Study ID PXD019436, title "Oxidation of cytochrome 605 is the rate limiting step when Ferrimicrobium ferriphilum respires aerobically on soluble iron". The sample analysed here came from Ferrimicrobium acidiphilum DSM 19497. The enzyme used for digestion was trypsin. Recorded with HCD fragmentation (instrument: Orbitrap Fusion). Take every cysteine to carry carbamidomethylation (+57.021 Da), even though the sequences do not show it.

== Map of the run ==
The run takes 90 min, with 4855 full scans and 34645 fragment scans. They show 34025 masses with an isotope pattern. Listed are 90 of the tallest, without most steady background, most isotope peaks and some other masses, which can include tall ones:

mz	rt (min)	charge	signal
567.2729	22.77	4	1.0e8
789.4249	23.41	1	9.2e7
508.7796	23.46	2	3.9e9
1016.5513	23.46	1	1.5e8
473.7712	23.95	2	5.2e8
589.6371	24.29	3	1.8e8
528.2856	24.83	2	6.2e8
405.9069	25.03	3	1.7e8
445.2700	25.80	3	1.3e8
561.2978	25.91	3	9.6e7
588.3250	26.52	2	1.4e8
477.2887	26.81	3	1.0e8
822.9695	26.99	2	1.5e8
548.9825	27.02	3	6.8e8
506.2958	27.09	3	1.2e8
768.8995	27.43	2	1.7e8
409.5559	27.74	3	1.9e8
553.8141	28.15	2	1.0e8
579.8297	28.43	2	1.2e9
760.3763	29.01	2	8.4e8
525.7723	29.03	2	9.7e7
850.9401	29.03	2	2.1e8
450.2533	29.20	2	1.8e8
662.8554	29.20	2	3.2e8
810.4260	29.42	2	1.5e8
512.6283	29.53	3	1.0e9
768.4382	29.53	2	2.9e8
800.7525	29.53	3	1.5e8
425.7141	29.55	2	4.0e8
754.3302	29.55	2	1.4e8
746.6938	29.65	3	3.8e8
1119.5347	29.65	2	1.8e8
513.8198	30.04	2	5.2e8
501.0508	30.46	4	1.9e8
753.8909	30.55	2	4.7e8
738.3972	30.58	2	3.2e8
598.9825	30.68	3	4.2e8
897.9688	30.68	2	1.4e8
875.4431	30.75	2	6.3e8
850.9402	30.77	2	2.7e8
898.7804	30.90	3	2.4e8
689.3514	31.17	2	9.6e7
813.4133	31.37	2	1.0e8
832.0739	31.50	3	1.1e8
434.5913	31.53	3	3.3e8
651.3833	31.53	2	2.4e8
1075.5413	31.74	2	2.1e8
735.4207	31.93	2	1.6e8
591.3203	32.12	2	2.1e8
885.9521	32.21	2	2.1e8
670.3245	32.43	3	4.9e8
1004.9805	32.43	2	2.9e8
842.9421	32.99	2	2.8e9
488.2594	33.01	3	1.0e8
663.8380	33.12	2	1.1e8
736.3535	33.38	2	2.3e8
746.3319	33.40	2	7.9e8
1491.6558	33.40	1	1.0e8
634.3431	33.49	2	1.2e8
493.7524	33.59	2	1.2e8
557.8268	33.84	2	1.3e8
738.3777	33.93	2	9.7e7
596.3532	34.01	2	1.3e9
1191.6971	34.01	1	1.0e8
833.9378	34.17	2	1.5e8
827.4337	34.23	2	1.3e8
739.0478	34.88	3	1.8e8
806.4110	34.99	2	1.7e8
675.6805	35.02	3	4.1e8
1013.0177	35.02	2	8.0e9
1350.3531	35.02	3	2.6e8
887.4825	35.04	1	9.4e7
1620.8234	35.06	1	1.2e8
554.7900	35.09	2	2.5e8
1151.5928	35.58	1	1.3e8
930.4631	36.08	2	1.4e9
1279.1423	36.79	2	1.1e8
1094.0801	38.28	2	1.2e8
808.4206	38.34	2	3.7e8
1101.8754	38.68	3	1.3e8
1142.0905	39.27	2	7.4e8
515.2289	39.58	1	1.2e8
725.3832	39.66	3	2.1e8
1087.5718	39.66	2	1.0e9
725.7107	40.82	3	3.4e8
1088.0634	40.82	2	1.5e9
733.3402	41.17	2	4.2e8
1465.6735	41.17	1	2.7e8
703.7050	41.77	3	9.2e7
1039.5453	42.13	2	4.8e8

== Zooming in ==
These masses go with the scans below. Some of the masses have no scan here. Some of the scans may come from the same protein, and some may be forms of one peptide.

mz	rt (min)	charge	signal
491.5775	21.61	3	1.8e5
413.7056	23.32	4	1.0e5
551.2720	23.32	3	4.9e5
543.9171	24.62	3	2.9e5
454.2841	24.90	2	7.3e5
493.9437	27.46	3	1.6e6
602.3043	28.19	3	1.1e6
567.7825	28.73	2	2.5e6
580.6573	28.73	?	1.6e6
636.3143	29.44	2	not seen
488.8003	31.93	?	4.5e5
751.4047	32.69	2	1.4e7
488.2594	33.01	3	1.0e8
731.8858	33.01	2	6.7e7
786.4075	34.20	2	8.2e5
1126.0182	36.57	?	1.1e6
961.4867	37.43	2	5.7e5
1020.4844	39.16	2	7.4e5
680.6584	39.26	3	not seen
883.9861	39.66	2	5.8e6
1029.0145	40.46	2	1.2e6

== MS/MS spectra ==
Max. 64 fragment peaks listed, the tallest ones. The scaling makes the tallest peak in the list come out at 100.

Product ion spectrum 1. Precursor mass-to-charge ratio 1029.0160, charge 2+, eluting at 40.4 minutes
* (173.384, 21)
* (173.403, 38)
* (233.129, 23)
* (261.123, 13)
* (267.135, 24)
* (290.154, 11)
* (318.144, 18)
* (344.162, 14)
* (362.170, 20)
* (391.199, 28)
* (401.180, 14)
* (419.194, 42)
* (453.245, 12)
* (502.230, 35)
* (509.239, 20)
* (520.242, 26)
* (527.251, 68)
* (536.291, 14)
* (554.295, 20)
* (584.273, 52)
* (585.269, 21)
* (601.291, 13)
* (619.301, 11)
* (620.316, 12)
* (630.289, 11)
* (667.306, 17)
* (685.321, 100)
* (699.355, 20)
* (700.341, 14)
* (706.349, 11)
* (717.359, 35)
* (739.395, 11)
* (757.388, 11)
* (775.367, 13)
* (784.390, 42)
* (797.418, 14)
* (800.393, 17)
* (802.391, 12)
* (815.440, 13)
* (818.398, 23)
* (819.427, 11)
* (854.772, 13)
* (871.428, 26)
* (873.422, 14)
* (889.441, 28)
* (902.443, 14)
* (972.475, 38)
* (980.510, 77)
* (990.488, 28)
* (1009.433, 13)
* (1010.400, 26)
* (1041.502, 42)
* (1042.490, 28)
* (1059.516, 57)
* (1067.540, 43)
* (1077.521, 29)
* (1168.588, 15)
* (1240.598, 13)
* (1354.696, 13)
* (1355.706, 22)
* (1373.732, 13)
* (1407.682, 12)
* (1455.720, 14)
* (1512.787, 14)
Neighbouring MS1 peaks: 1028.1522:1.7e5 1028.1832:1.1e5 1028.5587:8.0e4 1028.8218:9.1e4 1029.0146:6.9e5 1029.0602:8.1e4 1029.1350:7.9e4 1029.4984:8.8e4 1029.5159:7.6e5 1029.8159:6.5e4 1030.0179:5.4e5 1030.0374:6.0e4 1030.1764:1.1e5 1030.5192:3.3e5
Peak identities: [(267.135, "y2 +TF"), (527.251, "y4 +PY"), (584.273, "y5 +G"), (685.321, "y6 +T"), (784.390, "y7 +V"), (980.510, "y9 +PV"), (1067.540, "y10 +S"), (1168.588, "y11 +T"), (453.245, "b5"), (554.295, "b6 +T"), (717.359, "b7 +Y"), (818.398, "b8 +T"), (889.441, "b9 +A"), (990.488, "b10 +T"), (1077.521, "b11 +S"), (509.239, "y4-H2O"), (667.306, "y6-H2O"), (699.355, "b7-H2O"), (800.393, "b8-H2O"), (871.428, "b9-H2O"), (972.475, "b10-H2O"), (1059.516, "b11-H2O"), (1354.696, "b14-H2O"), (1512.787, "b16-H2O"), (233.129, "int. PY-CO"), (261.123, "int. PY"), (318.144, "int. GPY"), (344.162, "int. PYT-H2O"), (362.170, "int. PYT"), (419.194, "int. TGPY"), (1355.706, "b14-H2O iso1")]
Putative peptide: VANPATYTATSPVVTGPYTF
Confidence: 99%
Protein: Oligopeptide-binding protein AppA (appA2, A0A0D8FSY8)

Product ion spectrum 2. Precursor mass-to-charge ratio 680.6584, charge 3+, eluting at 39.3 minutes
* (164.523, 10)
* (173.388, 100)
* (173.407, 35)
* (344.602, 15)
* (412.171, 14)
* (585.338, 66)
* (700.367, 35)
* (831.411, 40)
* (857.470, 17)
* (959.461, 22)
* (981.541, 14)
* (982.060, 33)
Peak identities: [(585.338, "y5"), (700.367, "y6 +D"), (831.411, "y7 +M"), (959.461, "y8 +Q")]
Putative peptide: MVTCLAYELQMDPAELR
Confidence: 90%
Protein: Carbon monoxide dehydrogenase large chain (cutL2, A0A0D8FV27)

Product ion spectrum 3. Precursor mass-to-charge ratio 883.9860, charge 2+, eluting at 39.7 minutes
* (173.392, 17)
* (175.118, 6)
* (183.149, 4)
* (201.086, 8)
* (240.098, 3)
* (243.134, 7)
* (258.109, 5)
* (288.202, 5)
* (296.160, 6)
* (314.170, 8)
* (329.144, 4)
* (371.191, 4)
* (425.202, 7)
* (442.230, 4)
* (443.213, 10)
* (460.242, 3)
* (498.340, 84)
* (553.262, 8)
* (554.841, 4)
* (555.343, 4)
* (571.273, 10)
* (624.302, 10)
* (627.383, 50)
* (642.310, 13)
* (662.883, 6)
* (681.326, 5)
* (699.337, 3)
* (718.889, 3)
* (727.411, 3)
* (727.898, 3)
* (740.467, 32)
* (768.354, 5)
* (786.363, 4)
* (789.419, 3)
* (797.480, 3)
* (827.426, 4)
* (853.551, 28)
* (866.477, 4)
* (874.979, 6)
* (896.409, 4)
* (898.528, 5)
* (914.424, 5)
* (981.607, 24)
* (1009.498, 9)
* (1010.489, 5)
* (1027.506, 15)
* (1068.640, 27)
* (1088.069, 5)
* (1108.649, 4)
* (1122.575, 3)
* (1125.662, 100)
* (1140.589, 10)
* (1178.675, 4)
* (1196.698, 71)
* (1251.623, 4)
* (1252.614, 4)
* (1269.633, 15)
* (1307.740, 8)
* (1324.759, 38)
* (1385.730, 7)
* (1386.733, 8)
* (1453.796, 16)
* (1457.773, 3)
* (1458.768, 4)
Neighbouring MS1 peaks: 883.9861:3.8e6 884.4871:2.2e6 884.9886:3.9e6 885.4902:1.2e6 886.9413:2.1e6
Peak identities: [(175.118, "y1 +R"), (288.202, "y2 +L"), (498.340, "y4 +PI"), (627.383, "y5 +E"), (740.467, "y6 +L"), (853.551, "y7 +L"), (981.607, "y8 +Q"), (1068.640, "y9 +S"), (1125.662, "y10 +G"), (1196.698, "y11 +A"), (1324.759, "y12 +Q"), (662.883, "y12 2+"), (1453.796, "y13 +E"), (727.411, "y13 2+"), (201.086, "b2 +EA"), (314.170, "b3 +L"), (443.213, "b4 +E"), (571.273, "b5 +Q"), (642.310, "b6 +A"), (699.337, "b7 +G"), (786.363, "b8 +S"), (914.424, "b9 +Q"), (1027.506, "b10 +L"), (1140.589, "b11 +L"), (1269.633, "b12 +E"), (1307.740, "y12-NH3"), (718.889, "y13-NH3 2+"), (296.160, "b3-H2O"), (425.202, "b4-H2O"), (553.262, "b5-H2O"), (624.302, "b6-H2O"), (681.326, "b7-H2O"), (768.354, "b8-H2O"), (896.409, "b9-H2O"), (1009.498, "b10-H2O"), (1010.489, "b10-NH3"), (1122.575, "b11-H2O"), (1251.623, "b12-H2O"), (1252.614, "b12-NH3"), (874.979, "p-H2O 2+"), (240.098, "int. EQ-H2O"), (243.134, "int. LE"), (258.109, "int. EQ"), (329.144, "int. EQA"), (371.191, "int. LEQ"), (442.230, "int. ALEQ")]
Putative peptide: EALEQAGSQLLEPILR
Confidence: 99%
Protein: Elongation factor G (fusA1, A0A0D8FYU7)

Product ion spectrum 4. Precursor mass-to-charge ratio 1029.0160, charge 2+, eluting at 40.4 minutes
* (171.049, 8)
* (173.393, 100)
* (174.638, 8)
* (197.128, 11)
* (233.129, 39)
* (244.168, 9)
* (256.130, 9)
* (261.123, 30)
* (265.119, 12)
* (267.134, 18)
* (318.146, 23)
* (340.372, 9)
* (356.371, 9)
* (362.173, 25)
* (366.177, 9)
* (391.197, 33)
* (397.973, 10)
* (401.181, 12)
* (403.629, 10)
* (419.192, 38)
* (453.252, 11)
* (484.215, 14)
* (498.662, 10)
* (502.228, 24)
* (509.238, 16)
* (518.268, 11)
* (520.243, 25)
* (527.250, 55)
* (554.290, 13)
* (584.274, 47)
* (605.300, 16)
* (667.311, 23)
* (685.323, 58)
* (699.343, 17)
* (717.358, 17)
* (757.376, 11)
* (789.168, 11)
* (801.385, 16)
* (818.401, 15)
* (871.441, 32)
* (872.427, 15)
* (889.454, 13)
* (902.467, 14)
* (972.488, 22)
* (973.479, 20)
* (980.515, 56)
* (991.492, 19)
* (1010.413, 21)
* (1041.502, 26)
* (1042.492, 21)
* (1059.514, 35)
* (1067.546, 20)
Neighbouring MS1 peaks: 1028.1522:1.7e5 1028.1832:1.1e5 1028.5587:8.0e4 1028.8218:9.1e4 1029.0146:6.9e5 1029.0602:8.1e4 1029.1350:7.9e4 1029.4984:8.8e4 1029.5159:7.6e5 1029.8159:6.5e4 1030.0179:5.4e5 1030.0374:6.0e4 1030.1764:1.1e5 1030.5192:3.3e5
The same precursor as scan 1 and at about the same time. Recurring here: scan 1's b8, b9, y2, y4, y5, y6, y9 and y10.
Peak identities: [(267.134, "y2 +TF"), (527.250, "y4 +PY"), (584.274, "y5 +G"), (685.323, "y6 +T"), (980.515, "y9 +PVV"), (1067.546, "y10 +S"), (453.252, "b5"), (554.290, "b6 +T"), (717.358, "b7 +Y"), (818.401, "b8 +T"), (889.454, "b9 +A"), (509.238, "y4-H2O"), (667.311, "y6-H2O"), (699.343, "b7-H2O"), (801.385, "b8-NH3"), (871.441, "b9-H2O"), (872.427, "b9-NH3"), (972.488, "b10-H2O"), (973.479, "b10-NH3"), (1059.514, "b11-H2O"), (197.128, "int. PV"), (233.129, "int. PY-CO"), (256.130, "int. TGP"), (261.123, "int. PY"), (265.119, "int. TY"), (318.146, "int. GPY"), (362.173, "int. PYT"), (419.192, "int. TGPY"), (605.300, "int. PATYTA")]
Putative peptide: VANPATYTATSPVVTGPYTF
Confidence: 99%
Protein: Oligopeptide-binding protein AppA (appA2, A0A0D8FSY8)

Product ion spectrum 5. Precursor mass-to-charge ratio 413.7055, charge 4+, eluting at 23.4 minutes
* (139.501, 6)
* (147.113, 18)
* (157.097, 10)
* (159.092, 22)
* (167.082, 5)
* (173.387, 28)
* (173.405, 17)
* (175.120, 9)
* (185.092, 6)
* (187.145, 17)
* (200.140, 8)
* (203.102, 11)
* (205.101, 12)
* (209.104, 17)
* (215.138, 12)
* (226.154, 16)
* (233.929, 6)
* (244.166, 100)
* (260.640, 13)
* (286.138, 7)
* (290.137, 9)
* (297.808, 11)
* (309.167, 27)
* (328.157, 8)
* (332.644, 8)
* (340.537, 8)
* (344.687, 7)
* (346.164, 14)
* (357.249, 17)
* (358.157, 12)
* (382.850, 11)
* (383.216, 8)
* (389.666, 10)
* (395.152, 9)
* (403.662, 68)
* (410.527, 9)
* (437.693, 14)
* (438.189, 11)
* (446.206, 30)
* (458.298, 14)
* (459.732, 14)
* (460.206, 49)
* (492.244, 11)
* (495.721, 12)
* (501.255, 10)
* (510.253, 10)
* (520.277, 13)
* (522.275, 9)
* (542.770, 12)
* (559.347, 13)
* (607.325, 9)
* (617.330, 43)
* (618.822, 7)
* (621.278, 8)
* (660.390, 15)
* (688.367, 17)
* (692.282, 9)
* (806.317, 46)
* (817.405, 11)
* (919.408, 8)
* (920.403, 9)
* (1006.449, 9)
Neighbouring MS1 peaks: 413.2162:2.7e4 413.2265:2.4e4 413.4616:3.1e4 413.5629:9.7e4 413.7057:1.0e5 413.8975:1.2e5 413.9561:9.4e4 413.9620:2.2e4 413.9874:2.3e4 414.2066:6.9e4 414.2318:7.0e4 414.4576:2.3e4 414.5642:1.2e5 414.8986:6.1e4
Peak identities: [(175.120, "y1 +R"), (383.216, "y3 +AH"), (520.277, "y4 +H"), (260.640, "y4 2+"), (617.330, "y5 +P"), (309.167, "y5 2+"), (688.367, "y6 +A"), (344.687, "y6 2+"), (817.405, "y7 +Q[Deamidated]"), (459.732, "y8 2+ +T"), (510.253, "y9 2+ +T"), (215.138, "b2 +LT"), (501.255, "y9-H2O 2+"), (187.145, "a2"), (346.164, "int. HAH"), (159.092, "immonium W")]
Putative peptide: LTMWTTTQ[Deamidated]APHAHR
Confidence: 98%
Protein: Carbon monoxide dehydrogenase large chain (cutL2, A0A0D8FV27)

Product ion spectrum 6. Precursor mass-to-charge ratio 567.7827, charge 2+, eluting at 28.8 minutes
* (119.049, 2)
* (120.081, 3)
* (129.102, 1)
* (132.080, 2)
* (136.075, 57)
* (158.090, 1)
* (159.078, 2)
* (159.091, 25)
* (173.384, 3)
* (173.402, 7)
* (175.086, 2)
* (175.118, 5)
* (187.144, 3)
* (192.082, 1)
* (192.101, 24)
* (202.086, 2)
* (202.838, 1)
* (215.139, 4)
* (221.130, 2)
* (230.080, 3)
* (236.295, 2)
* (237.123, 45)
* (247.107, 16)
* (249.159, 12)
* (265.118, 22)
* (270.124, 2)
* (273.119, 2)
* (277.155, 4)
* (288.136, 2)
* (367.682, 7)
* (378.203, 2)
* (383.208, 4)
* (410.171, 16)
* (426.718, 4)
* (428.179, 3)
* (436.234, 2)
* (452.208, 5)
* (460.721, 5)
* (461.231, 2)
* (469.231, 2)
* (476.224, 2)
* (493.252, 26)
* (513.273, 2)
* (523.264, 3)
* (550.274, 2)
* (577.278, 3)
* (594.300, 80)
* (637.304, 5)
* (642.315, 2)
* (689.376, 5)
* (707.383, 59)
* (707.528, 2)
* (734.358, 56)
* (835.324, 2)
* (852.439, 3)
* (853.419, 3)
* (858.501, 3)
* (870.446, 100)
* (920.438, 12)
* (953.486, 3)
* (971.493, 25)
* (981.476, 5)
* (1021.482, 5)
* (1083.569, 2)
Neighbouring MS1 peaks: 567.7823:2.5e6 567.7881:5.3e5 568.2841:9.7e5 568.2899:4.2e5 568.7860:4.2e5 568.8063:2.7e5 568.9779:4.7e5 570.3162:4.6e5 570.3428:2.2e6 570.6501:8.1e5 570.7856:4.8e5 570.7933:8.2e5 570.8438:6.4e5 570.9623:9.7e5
Peak identities: [(175.118, "y1 +R"), (436.234, "y3 +NF"), (493.252, "y4 +G"), (594.300, "y5 +T"), (707.383, "y6 +L"), (870.446, "y7 +Y"), (971.493, "y8 +T"), (265.118, "b2 +YT"), (428.179, "b3 +Y"), (642.315, "b5 +LT"), (158.090, "y1-NH3"), (476.224, "y4-NH3"), (577.278, "y5-NH3"), (689.376, "y6-H2O"), (852.439, "y7-H2O"), (853.419, "y7-NH3"), (426.718, "y7-H2O 2+"), (953.486, "y8-H2O"), (247.107, "b2-H2O"), (410.171, "b3-H2O"), (237.123, "a2"), (159.078, "int. TG"), (187.144, "int. LT-CO"), (215.139, "int. LT"), (249.159, "int. YL-CO"), (273.119, "int. TGN"), (277.155, "int. YL"), (378.203, "int. TYL"), (120.081, "immonium F"), (136.075, "immonium Y")]
Putative peptide: YTYLTGNFR
Confidence: 99%
Protein: Uncharacterized protein (FEAC_14030, A0A0D8FUW4)

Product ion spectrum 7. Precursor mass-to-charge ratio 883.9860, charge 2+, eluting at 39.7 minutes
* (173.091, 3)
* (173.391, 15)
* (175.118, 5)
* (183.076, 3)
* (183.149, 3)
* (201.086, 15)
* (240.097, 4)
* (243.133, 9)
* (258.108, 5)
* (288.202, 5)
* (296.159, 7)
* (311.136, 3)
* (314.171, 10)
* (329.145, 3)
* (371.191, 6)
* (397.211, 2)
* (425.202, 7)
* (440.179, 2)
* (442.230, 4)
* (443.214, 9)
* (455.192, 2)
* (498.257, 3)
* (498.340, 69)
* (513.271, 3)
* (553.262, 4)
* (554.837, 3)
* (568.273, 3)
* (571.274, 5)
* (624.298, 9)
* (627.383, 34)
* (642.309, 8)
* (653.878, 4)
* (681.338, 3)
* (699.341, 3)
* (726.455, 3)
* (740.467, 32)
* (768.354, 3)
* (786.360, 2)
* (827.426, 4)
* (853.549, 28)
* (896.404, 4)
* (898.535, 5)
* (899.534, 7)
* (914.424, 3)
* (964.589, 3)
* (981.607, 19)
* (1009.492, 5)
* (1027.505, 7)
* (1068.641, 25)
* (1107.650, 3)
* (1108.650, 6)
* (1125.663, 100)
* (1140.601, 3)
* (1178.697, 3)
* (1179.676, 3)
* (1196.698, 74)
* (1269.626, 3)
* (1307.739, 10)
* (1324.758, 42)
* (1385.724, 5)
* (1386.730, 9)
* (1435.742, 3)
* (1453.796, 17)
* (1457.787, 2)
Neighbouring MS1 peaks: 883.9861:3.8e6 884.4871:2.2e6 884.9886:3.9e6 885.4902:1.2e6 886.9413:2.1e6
The same precursor as scan 3 and at about the same time. Shared peaks include that scan's y6, y7, y8, y9, y10, y11, y12 and y13.
Peak identities: [(175.118, "y1 +R"), (288.202, "y2 +L"), (498.340, "y4 +PI"), (627.383, "y5 +E"), (740.467, "y6 +L"), (853.549, "y7 +L"), (981.607, "y8 +Q"), (1068.641, "y9 +S"), (1125.663, "y10 +G"), (1196.698, "y11 +A"), (1324.758, "y12 +Q"), (1453.796, "y13 +E"), (201.086, "b2 +EA"), (314.171, "b3 +L"), (443.214, "b4 +E"), (571.274, "b5 +Q"), (642.309, "b6 +A"), (786.360, "b8 +GS"), (914.424, "b9 +Q"), (1027.505, "b10 +L"), (1140.601, "b11 +L"), (1269.626, "b12 +E"), (964.589, "y8-NH3"), (1107.650, "y10-H2O"), (1178.697, "y11-H2O"), (1179.676, "y11-NH3"), (1307.739, "y12-NH3"), (653.878, "y12-H2O 2+"), (183.076, "b2-H2O"), (296.159, "b3-H2O"), (425.202, "b4-H2O"), (553.262, "b5-H2O"), (624.298, "b6-H2O"), (768.354, "b8-H2O"), (896.404, "b9-H2O"), (1009.492, "b10-H2O"), (173.091, "a2"), (240.097, "int. EQ-H2O"), (243.133, "int. LE"), (258.108, "int. EQ"), (311.136, "int. EQA-H2O"), (329.145, "int. EQA"), (371.191, "int. LEQ"), (442.230, "int. ALEQ")]
Putative peptide: EALEQAGSQLLEPILR
Confidence: 99%
Protein: Elongation factor G (fusA1, A0A0D8FYU7)

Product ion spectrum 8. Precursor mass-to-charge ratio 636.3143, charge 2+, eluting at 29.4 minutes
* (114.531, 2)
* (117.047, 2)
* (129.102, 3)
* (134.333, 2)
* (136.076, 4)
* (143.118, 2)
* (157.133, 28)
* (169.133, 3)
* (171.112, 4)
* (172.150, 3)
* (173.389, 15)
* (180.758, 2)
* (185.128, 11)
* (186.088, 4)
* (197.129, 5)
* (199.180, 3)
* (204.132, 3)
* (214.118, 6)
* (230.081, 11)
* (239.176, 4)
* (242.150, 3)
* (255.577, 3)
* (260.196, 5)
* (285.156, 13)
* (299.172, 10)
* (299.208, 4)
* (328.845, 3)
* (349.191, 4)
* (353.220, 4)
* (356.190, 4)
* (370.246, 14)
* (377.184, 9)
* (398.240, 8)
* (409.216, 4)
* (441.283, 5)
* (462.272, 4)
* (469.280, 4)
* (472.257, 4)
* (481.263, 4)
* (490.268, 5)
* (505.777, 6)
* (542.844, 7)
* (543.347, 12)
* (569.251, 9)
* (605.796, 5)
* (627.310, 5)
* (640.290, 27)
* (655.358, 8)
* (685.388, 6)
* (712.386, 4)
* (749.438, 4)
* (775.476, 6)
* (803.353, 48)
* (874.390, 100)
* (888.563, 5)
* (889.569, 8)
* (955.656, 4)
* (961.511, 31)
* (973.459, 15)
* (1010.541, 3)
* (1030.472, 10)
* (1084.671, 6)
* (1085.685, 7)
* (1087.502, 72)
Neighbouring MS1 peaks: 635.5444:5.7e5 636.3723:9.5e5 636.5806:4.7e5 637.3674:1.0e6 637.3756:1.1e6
Peak identities: [(409.216, "y3 +SFR"), (569.251, "y4 +C"), (640.290, "y5 +A"), (803.353, "y6 +Y"), (874.390, "y7 +A"), (973.459, "y8 +V"), (1030.472, "y9 +G"), (1087.502, "y10 +G"), (185.128, "b2 +AL"), (242.150, "b3 +G"), (299.172, "b4 +G"), (398.240, "b5 +V"), (469.280, "b6 +A"), (157.133, "a2"), (370.246, "a5"), (441.283, "a6"), (627.310, "p-H2O 2+"), (143.118, "int. LG-CO"), (171.112, "int. LG"), (214.118, "int. GGV"), (285.156, "int. GGVA"), (136.076, "immonium Y")]
Putative peptide: ALGGVAYACSFR
Confidence: 99%
Protein: Carbon monoxide dehydrogenase large chain (cutL2, A0A0D8FV27)

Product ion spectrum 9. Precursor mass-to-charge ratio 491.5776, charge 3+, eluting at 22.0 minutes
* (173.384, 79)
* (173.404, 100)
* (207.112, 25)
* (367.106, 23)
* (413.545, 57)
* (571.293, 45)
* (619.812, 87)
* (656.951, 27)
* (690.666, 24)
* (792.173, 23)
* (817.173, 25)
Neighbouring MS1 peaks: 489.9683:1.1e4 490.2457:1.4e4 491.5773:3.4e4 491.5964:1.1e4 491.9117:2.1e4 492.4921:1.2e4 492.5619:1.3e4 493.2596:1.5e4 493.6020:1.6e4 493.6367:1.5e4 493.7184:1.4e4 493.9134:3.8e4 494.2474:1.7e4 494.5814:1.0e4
Peak identities: [(571.293, "y8 2+"), (619.812, "y9 2+ +P"), (413.545, "y9 3+"), (207.112, "a2")]
Putative peptide: SFPHFRPYHER
Confidence: 60%
Protein: Protoporphyrinogen oxidase (hemY, A0A0D8FXA6), if the peptide is right

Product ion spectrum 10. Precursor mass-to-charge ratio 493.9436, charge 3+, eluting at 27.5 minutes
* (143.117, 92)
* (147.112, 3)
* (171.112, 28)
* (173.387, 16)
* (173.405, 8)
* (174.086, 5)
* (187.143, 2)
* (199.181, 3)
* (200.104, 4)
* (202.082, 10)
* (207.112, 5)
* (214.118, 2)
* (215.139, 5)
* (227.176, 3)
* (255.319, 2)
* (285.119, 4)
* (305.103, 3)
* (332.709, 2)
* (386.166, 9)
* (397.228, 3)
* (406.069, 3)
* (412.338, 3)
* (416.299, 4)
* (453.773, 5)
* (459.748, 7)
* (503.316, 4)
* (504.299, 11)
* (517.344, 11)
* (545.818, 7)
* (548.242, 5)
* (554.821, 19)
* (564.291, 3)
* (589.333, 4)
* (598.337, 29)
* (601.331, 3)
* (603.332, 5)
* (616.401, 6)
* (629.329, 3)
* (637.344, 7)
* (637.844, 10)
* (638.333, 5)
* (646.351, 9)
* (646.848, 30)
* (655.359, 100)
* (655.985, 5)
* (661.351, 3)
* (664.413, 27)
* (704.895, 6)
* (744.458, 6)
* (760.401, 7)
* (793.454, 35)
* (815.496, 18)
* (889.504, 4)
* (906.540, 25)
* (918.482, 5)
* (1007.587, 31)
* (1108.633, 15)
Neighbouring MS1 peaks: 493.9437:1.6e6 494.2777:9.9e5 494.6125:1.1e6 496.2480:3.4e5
Peak identities: [(147.112, "y1 +K"), (416.299, "y3 +LR"), (517.344, "y4 +T"), (664.413, "y5 +F"), (332.709, "y5 2+"), (793.454, "y6 +E"), (397.228, "y6 2+"), (906.540, "y7 +L"), (453.773, "y7 2+"), (1007.587, "y8 +T"), (504.299, "y8 2+"), (1108.633, "y9 +T"), (554.821, "y9 2+"), (598.337, "y10 2+ +S"), (655.359, "y11 2+ +N"), (704.895, "y12 2+ +V"), (171.112, "b2 +AV"), (889.504, "y7-NH3"), (545.818, "y9-H2O 2+"), (589.333, "y10-H2O 2+"), (646.351, "y11-H2O 2+"), (646.848, "y11-NH3 2+"), (143.117, "a2"), (174.086, "int. NS-CO"), (187.143, "int. TL-CO"), (202.082, "int. NS"), (214.118, "int. VN"), (215.139, "int. TL")]
Putative peptide: AVNSTTLEFTLRK
Confidence: 99%
Protein: Oligopeptide-binding protein AppA (appA2, A0A0D8FSY8)
Probable second peptide in the scan: AVAQLGVSLK, charge 2, m/z 493.31; its peaks: y5 503.316, y6 616.401, y7 744.458, y8 815.496

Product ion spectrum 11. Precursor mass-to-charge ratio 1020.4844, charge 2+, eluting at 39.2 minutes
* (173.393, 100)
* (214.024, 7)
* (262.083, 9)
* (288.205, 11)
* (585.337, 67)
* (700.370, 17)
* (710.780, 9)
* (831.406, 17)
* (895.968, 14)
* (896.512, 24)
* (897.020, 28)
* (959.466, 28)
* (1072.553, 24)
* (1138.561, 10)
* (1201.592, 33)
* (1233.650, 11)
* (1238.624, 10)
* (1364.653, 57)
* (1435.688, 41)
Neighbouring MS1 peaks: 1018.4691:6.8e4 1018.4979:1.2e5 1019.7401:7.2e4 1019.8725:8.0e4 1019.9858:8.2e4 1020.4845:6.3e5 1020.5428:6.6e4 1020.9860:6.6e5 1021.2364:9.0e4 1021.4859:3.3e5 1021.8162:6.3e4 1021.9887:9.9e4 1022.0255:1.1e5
Same neutral mass as scan 2, in a different charge state and at about the same time. Recurring here: that scan's y5, y6, y7 and y8.
Peak identities: [(288.205, "y2 +LR"), (585.337, "y5 +PAE"), (700.370, "y6 +D"), (831.406, "y7 +M"), (959.466, "y8 +Q"), (1072.553, "y9 +L"), (1201.592, "y10 +E"), (1364.653, "y11 +Y"), (1435.688, "y12 +A")]
Putative peptide: MVTCLAYELQMDPAELR
Confidence: 99%
Protein: Carbon monoxide dehydrogenase large chain (cutL2, A0A0D8FV27)

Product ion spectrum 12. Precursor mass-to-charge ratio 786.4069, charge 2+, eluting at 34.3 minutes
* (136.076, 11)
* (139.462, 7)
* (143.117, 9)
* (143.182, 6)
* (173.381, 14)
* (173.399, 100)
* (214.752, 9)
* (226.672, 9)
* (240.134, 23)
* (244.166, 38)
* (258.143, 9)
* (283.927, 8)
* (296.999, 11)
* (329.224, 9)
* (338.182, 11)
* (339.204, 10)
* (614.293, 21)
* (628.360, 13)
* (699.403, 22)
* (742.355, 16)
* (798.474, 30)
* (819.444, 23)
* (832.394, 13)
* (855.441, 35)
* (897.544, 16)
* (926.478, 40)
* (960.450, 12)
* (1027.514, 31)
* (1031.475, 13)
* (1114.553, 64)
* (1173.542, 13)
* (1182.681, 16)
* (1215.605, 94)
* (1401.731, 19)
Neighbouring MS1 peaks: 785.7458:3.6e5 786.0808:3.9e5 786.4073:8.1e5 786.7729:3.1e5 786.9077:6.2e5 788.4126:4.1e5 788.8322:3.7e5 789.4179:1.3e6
Peak identities: [(338.182, "y2 +YR"), (614.293, "y4 +FE"), (742.355, "y5 +Q"), (855.441, "y6 +L"), (926.478, "y7 +A"), (1027.514, "y8 +T"), (1114.553, "y9 +S"), (1215.605, "y10 +T"), (258.143, "b3 +GIS"), (240.134, "b3-H2O"), (339.204, "b4-H2O"), (143.117, "a2"), (136.076, "immonium Y")]
Putative peptide: GISVTSTALQFEYR
Confidence: 99%
Protein: Peptide chain release factor 3 (prfC, A0A0D8FVX0)

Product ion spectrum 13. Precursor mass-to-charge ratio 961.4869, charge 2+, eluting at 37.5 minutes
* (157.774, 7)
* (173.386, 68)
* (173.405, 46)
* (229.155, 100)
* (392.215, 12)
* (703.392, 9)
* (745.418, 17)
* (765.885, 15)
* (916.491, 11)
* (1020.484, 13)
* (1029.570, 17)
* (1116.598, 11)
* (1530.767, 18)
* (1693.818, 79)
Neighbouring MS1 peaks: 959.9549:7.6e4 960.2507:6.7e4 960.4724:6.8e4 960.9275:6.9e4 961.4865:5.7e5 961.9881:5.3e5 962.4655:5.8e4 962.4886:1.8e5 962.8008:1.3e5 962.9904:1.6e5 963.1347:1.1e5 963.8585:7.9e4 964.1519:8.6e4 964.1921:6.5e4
Peak identities: [(229.155, "y2 +PL"), (392.215, "y3 +Y"), (745.418, "b6"), (916.491, "b8 +GN"), (1029.570, "b9 +L"), (1116.598, "b10 +S"), (1530.767, "b15"), (765.885, "b15 2+"), (1693.818, "b16 +Y")]
Putative peptide: LKDQFLGNLSGQGGDYPL
Confidence: 90%
Protein: DNA polymerase III subunit gamma/tau (dnaX2, A0A0D8FWC9)

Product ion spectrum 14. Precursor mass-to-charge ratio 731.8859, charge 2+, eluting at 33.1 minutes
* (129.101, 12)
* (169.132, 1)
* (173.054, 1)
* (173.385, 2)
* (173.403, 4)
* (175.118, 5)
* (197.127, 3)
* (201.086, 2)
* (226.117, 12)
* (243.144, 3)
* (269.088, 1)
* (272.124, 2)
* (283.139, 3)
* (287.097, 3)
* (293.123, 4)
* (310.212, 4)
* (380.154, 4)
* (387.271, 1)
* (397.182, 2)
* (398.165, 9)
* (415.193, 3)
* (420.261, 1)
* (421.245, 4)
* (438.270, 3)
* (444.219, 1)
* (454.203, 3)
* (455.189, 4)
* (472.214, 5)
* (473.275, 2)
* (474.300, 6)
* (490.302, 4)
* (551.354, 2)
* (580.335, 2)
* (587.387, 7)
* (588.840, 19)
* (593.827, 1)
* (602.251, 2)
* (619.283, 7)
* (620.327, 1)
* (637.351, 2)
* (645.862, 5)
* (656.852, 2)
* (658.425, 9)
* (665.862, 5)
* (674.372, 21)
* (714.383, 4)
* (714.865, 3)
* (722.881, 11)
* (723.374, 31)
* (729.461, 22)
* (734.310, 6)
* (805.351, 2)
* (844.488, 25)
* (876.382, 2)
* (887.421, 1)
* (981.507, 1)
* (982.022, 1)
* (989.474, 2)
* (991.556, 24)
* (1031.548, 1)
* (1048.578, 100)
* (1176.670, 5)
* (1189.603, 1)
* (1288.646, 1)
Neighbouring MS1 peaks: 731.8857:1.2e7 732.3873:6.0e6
Peak identities: [(175.118, "y1 +R"), (387.271, "y3 +LV"), (474.300, "y4 +S"), (587.387, "y5 +L"), (658.425, "y6 +A"), (729.461, "y7 +A"), (844.488, "y8 +D"), (991.556, "y9 +F"), (1048.578, "y10 +G"), (1176.670, "y11 +K"), (588.840, "y11 2+"), (645.862, "y12 2+ +N"), (674.372, "y13 2+ +G"), (173.054, "b2 +DG"), (287.097, "b3 +N"), (415.193, "b4 +K"), (472.214, "b5 +G"), (619.283, "b6 +F"), (734.310, "b7 +D"), (805.351, "b8 +A"), (876.382, "b9 +A"), (989.474, "b10 +L"), (1288.646, "b13 +SLV"), (1031.548, "y10-NH3"), (637.351, "y12-NH3 2+"), (665.862, "y13-NH3 2+"), (269.088, "b3-H2O"), (397.182, "b4-H2O"), (398.165, "b4-NH3"), (454.203, "b5-H2O"), (455.189, "b5-NH3"), (602.251, "b6-NH3"), (444.219, "a5"), (722.881, "p-H2O 2+"), (723.374, "p-NH3 2+"), (243.144, "int. NK")]
Putative peptide: DGNKGFDAALSLVR
Confidence: 99%
Protein: 6,7-dimethyl-8-ribityllumazine synthase (ribH, A0A0D8FVQ7)

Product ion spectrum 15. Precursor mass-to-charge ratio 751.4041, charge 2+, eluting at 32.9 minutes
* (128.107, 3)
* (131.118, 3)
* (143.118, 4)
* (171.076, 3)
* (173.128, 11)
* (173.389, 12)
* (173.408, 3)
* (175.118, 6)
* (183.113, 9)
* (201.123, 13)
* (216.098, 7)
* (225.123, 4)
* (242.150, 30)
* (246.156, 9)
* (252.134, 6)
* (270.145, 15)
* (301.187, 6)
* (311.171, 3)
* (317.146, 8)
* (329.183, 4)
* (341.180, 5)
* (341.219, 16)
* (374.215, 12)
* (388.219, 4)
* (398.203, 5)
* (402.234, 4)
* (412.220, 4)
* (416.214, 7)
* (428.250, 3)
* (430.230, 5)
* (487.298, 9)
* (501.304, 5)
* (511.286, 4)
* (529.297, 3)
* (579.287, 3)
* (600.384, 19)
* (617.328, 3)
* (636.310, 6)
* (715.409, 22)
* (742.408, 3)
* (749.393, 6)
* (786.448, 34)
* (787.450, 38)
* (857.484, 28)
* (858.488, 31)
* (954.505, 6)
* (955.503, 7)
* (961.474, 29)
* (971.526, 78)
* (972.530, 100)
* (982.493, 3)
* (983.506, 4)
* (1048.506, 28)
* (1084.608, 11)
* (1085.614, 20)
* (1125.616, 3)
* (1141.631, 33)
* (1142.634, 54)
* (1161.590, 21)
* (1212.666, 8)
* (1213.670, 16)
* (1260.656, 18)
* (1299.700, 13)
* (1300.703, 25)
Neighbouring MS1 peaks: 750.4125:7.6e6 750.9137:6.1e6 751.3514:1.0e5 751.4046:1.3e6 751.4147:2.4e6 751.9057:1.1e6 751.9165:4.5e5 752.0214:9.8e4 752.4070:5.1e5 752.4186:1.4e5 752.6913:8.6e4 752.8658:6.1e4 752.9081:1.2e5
Peak identities: [(579.287, "y6"), (636.310, "y7 +G"), (749.393, "y8 +I"), (961.474, "y10 +PD"), (1048.506, "y11 +S"), (1161.590, "y12 +I"), (1260.656, "y13 +V"), (242.150, "b2 +IQ"), (341.219, "b3 +V"), (225.123, "b2-NH3")]
Putative peptide: IQVISPDIGGGFGNK
Confidence: 99%
Protein: Carbon monoxide dehydrogenase large chain (cutL2, A0A0D8FV27)
Probable second peptide in the scan: VTSAGINAADLLQAR, charge 2, m/z 750.41; its peaks: y1 175.118, b2 201.123, y2 246.156, y3 374.215, b5 416.214, y4 487.298, b6 529.297, y5 600.384, y6 715.409, y7 786.448, y8 857.484, y9 971.526, y10 1084.608, y11 1141.631, y12 1212.666, y13 1299.700

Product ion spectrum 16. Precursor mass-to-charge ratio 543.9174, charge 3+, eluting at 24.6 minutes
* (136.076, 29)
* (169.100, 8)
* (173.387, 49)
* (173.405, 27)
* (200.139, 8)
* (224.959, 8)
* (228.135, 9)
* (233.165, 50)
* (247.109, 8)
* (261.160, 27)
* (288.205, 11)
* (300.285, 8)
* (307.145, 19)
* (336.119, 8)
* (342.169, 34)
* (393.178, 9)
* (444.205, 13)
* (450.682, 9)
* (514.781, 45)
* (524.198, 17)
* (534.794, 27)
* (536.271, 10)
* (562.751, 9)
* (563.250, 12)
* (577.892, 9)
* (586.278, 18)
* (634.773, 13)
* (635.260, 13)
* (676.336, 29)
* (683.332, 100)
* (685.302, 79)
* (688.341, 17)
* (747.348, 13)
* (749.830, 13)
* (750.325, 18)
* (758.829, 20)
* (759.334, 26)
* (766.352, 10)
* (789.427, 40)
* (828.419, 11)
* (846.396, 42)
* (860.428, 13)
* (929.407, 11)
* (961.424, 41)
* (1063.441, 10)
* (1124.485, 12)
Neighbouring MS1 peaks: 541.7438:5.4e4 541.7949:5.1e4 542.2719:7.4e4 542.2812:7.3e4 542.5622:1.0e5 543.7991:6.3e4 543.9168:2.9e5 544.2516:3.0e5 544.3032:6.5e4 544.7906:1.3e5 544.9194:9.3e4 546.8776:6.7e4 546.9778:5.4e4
Peak identities: [(307.145, "y2 +CK"), (444.205, "y3 +H"), (586.278, "y5 +AA"), (683.332, "y6 +P"), (342.169, "y6 2+"), (846.396, "y7 +Y"), (961.424, "y8 +D"), (1124.485, "y9 +Y"), (562.751, "y9 2+"), (634.773, "y11 2+ +GS"), (685.302, "y12 2+ +T"), (758.829, "y13 2+ +F"), (261.160, "b2 +IF"), (749.830, "y13-H2O 2+"), (750.325, "y13-NH3 2+"), (766.352, "b7-H2O"), (929.407, "b8-H2O"), (233.165, "a2"), (393.178, "int. FTGS"), (136.076, "immonium Y"), (563.250, "y9 2+ iso1"), (759.334, "y13 2+ iso1")]
Putative peptide: IFTGSYDYPAAHCK
Confidence: 99%
Protein: Carbon monoxide dehydrogenase large chain (cutL2, A0A0D8FV27)

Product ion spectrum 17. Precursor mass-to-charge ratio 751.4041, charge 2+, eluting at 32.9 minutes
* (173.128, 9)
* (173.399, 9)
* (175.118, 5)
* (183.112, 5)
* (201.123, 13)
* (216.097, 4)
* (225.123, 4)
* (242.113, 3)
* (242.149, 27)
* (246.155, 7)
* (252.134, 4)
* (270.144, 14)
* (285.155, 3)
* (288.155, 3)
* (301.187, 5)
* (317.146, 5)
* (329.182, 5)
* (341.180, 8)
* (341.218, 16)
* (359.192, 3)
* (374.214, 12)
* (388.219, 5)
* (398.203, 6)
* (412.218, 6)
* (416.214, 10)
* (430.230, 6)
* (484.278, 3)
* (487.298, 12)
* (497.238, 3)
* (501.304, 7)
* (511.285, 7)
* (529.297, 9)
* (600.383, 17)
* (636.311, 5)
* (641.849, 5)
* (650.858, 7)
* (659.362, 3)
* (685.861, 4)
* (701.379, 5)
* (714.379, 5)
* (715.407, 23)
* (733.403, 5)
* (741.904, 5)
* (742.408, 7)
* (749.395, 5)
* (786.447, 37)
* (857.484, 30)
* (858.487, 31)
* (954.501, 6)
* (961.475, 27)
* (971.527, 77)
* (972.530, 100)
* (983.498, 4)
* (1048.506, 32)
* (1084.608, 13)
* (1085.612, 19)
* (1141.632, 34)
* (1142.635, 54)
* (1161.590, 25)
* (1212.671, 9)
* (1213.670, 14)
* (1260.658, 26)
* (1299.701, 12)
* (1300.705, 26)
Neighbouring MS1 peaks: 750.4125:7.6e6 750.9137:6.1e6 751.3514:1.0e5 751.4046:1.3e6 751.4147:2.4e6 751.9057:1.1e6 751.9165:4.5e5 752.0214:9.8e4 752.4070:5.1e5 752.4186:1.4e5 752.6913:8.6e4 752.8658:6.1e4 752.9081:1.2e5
The same precursor as scan 15 and at about the same time. Shared peaks include scan 15's b2, b3, y7, y8, y10, y11, y12 and y13.
Peak identities: [(636.311, "y7"), (749.395, "y8 +I"), (961.475, "y10 +PD"), (1048.506, "y11 +S"), (1161.590, "y12 +I"), (1260.658, "y13 +V"), (242.149, "b2 +IQ"), (341.218, "b3 +V"), (685.861, "y14-H2O 2+"), (225.123, "b2-NH3")]
Putative peptide: IQVISPDIGGGFGNK
Confidence: 90%
Protein: Carbon monoxide dehydrogenase large chain (cutL2, A0A0D8FV27)
Probable second peptide in the scan: VTSAGINAADLLQAR, charge 2, m/z 750.41; its peaks: y1 175.118, b2 201.123, y2 246.155, b3 288.155, b4 359.192, y3 374.214, b5 416.214, y4 487.298, b6 529.297, y5 600.383, b8 714.379, y6 715.407, y7 786.447, y8 857.484, y9 971.527, y10 1084.608, y11 1141.632, y12 1212.671, y13 1299.701

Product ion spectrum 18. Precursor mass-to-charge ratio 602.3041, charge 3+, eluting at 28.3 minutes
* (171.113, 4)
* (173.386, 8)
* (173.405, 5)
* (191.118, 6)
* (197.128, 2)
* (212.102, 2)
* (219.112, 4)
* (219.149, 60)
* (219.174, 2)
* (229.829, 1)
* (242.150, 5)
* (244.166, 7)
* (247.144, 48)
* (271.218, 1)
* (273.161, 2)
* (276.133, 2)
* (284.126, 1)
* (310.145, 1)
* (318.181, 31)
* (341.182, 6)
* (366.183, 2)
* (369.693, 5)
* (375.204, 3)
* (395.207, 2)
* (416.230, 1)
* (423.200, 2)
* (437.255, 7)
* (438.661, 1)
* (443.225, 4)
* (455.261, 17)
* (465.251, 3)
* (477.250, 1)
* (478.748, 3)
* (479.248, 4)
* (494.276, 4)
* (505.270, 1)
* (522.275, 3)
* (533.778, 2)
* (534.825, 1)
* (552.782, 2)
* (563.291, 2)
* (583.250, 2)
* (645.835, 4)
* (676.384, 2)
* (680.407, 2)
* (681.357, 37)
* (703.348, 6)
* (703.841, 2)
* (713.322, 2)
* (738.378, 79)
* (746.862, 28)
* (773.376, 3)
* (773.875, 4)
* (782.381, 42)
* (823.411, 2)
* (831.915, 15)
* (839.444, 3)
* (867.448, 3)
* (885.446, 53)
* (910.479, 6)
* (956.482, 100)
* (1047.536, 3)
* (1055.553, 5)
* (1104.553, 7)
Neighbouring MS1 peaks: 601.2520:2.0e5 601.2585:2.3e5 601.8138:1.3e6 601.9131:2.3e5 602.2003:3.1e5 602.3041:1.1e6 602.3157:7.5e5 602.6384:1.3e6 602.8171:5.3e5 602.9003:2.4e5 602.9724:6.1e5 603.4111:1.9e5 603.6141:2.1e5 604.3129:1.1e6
Peak identities: [(416.230, "y4"), (563.291, "y5 +F"), (676.384, "y6 +L"), (839.444, "y7 +Y"), (910.479, "y8 +A"), (1047.536, "y9 +H"), (1104.553, "y10 +G"), (552.782, "y10 2+"), (645.835, "y12 2+ +SV"), (703.348, "y13 2+ +D"), (746.862, "y14 2+ +S"), (782.381, "y15 2+ +A"), (831.915, "y16 2+ +V"), (242.150, "b3 +AAV"), (773.376, "y15-H2O 2+"), (773.875, "y15-NH3 2+"), (823.411, "y16-NH3 2+")]
Putative peptide: AAVASDSVGHAYLFSGPR
Confidence: 99%
Protein: DNA polymerase III subunit gamma/tau (dnaX2, A0A0D8FWC9)

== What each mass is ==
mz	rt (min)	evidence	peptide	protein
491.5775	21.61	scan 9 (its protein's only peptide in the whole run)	SFPHFRPYHER (uncertain)	hemY, if the peptide is right (rests on one peptide)
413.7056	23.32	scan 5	LTMWTTTQ[Deamidated]APHAHR	cutL2
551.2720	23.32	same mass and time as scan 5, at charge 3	LTMWTTTQ[Deamidated]APHAHR	cutL2
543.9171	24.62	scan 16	IFTGSYDYPAAHCK	cutL2
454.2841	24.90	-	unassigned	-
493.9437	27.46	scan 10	AVNSTTLEFTLRK	appA2
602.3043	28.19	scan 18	AAVASDSVGHAYLFSGPR	dnaX2
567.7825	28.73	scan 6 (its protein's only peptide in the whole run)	YTYLTGNFR	Uncharacterized protein (A0A0D8FUW4) (rests on one peptide)
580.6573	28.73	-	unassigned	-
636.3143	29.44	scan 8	ALGGVAYACSFR	cutL2
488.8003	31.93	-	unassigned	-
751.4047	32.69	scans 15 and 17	IQVISPDIGGGFGNK	cutL2
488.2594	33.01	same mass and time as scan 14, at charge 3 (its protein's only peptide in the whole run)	DGNKGFDAALSLVR	ribH (rests on one peptide)
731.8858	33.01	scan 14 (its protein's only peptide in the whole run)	DGNKGFDAALSLVR	ribH (rests on one peptide)
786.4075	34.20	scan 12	GISVTSTALQFEYR	prfC
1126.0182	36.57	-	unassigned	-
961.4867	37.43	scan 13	LKDQFLGNLSGQGGDYPL	dnaX2
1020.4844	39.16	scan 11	MVTCLAYELQMDPAELR	cutL2
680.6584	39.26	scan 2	MVTCLAYELQMDPAELR	cutL2
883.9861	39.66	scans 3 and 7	EALEQAGSQLLEPILR	fusA1
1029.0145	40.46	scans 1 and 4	VANPATYTATSPVVTGPYTF	appA2

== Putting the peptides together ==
- Scans 1, 4 and 10: 2 peptides of Oligopeptide-binding protein AppA (appA2, A0A0D8FSY8). These scans cover residues 106-118 and 194-213 of its 564 residues.
- Scans 2, 5, 8, 11, 15, 16 and 17: 5 peptides of Carbon monoxide dehydrogenase large chain (cutL2, A0A0D8FV27). These scans cover residues 224-237, 251-265, 349-362, 371-382 and 393-409 of its 807 residues.
- Scans 13 and 18: 2 peptides of DNA polymerase III subunit gamma/tau (dnaX2, A0A0D8FWC9). These scans cover residues 32-49 and 279-296 of its 672 residues.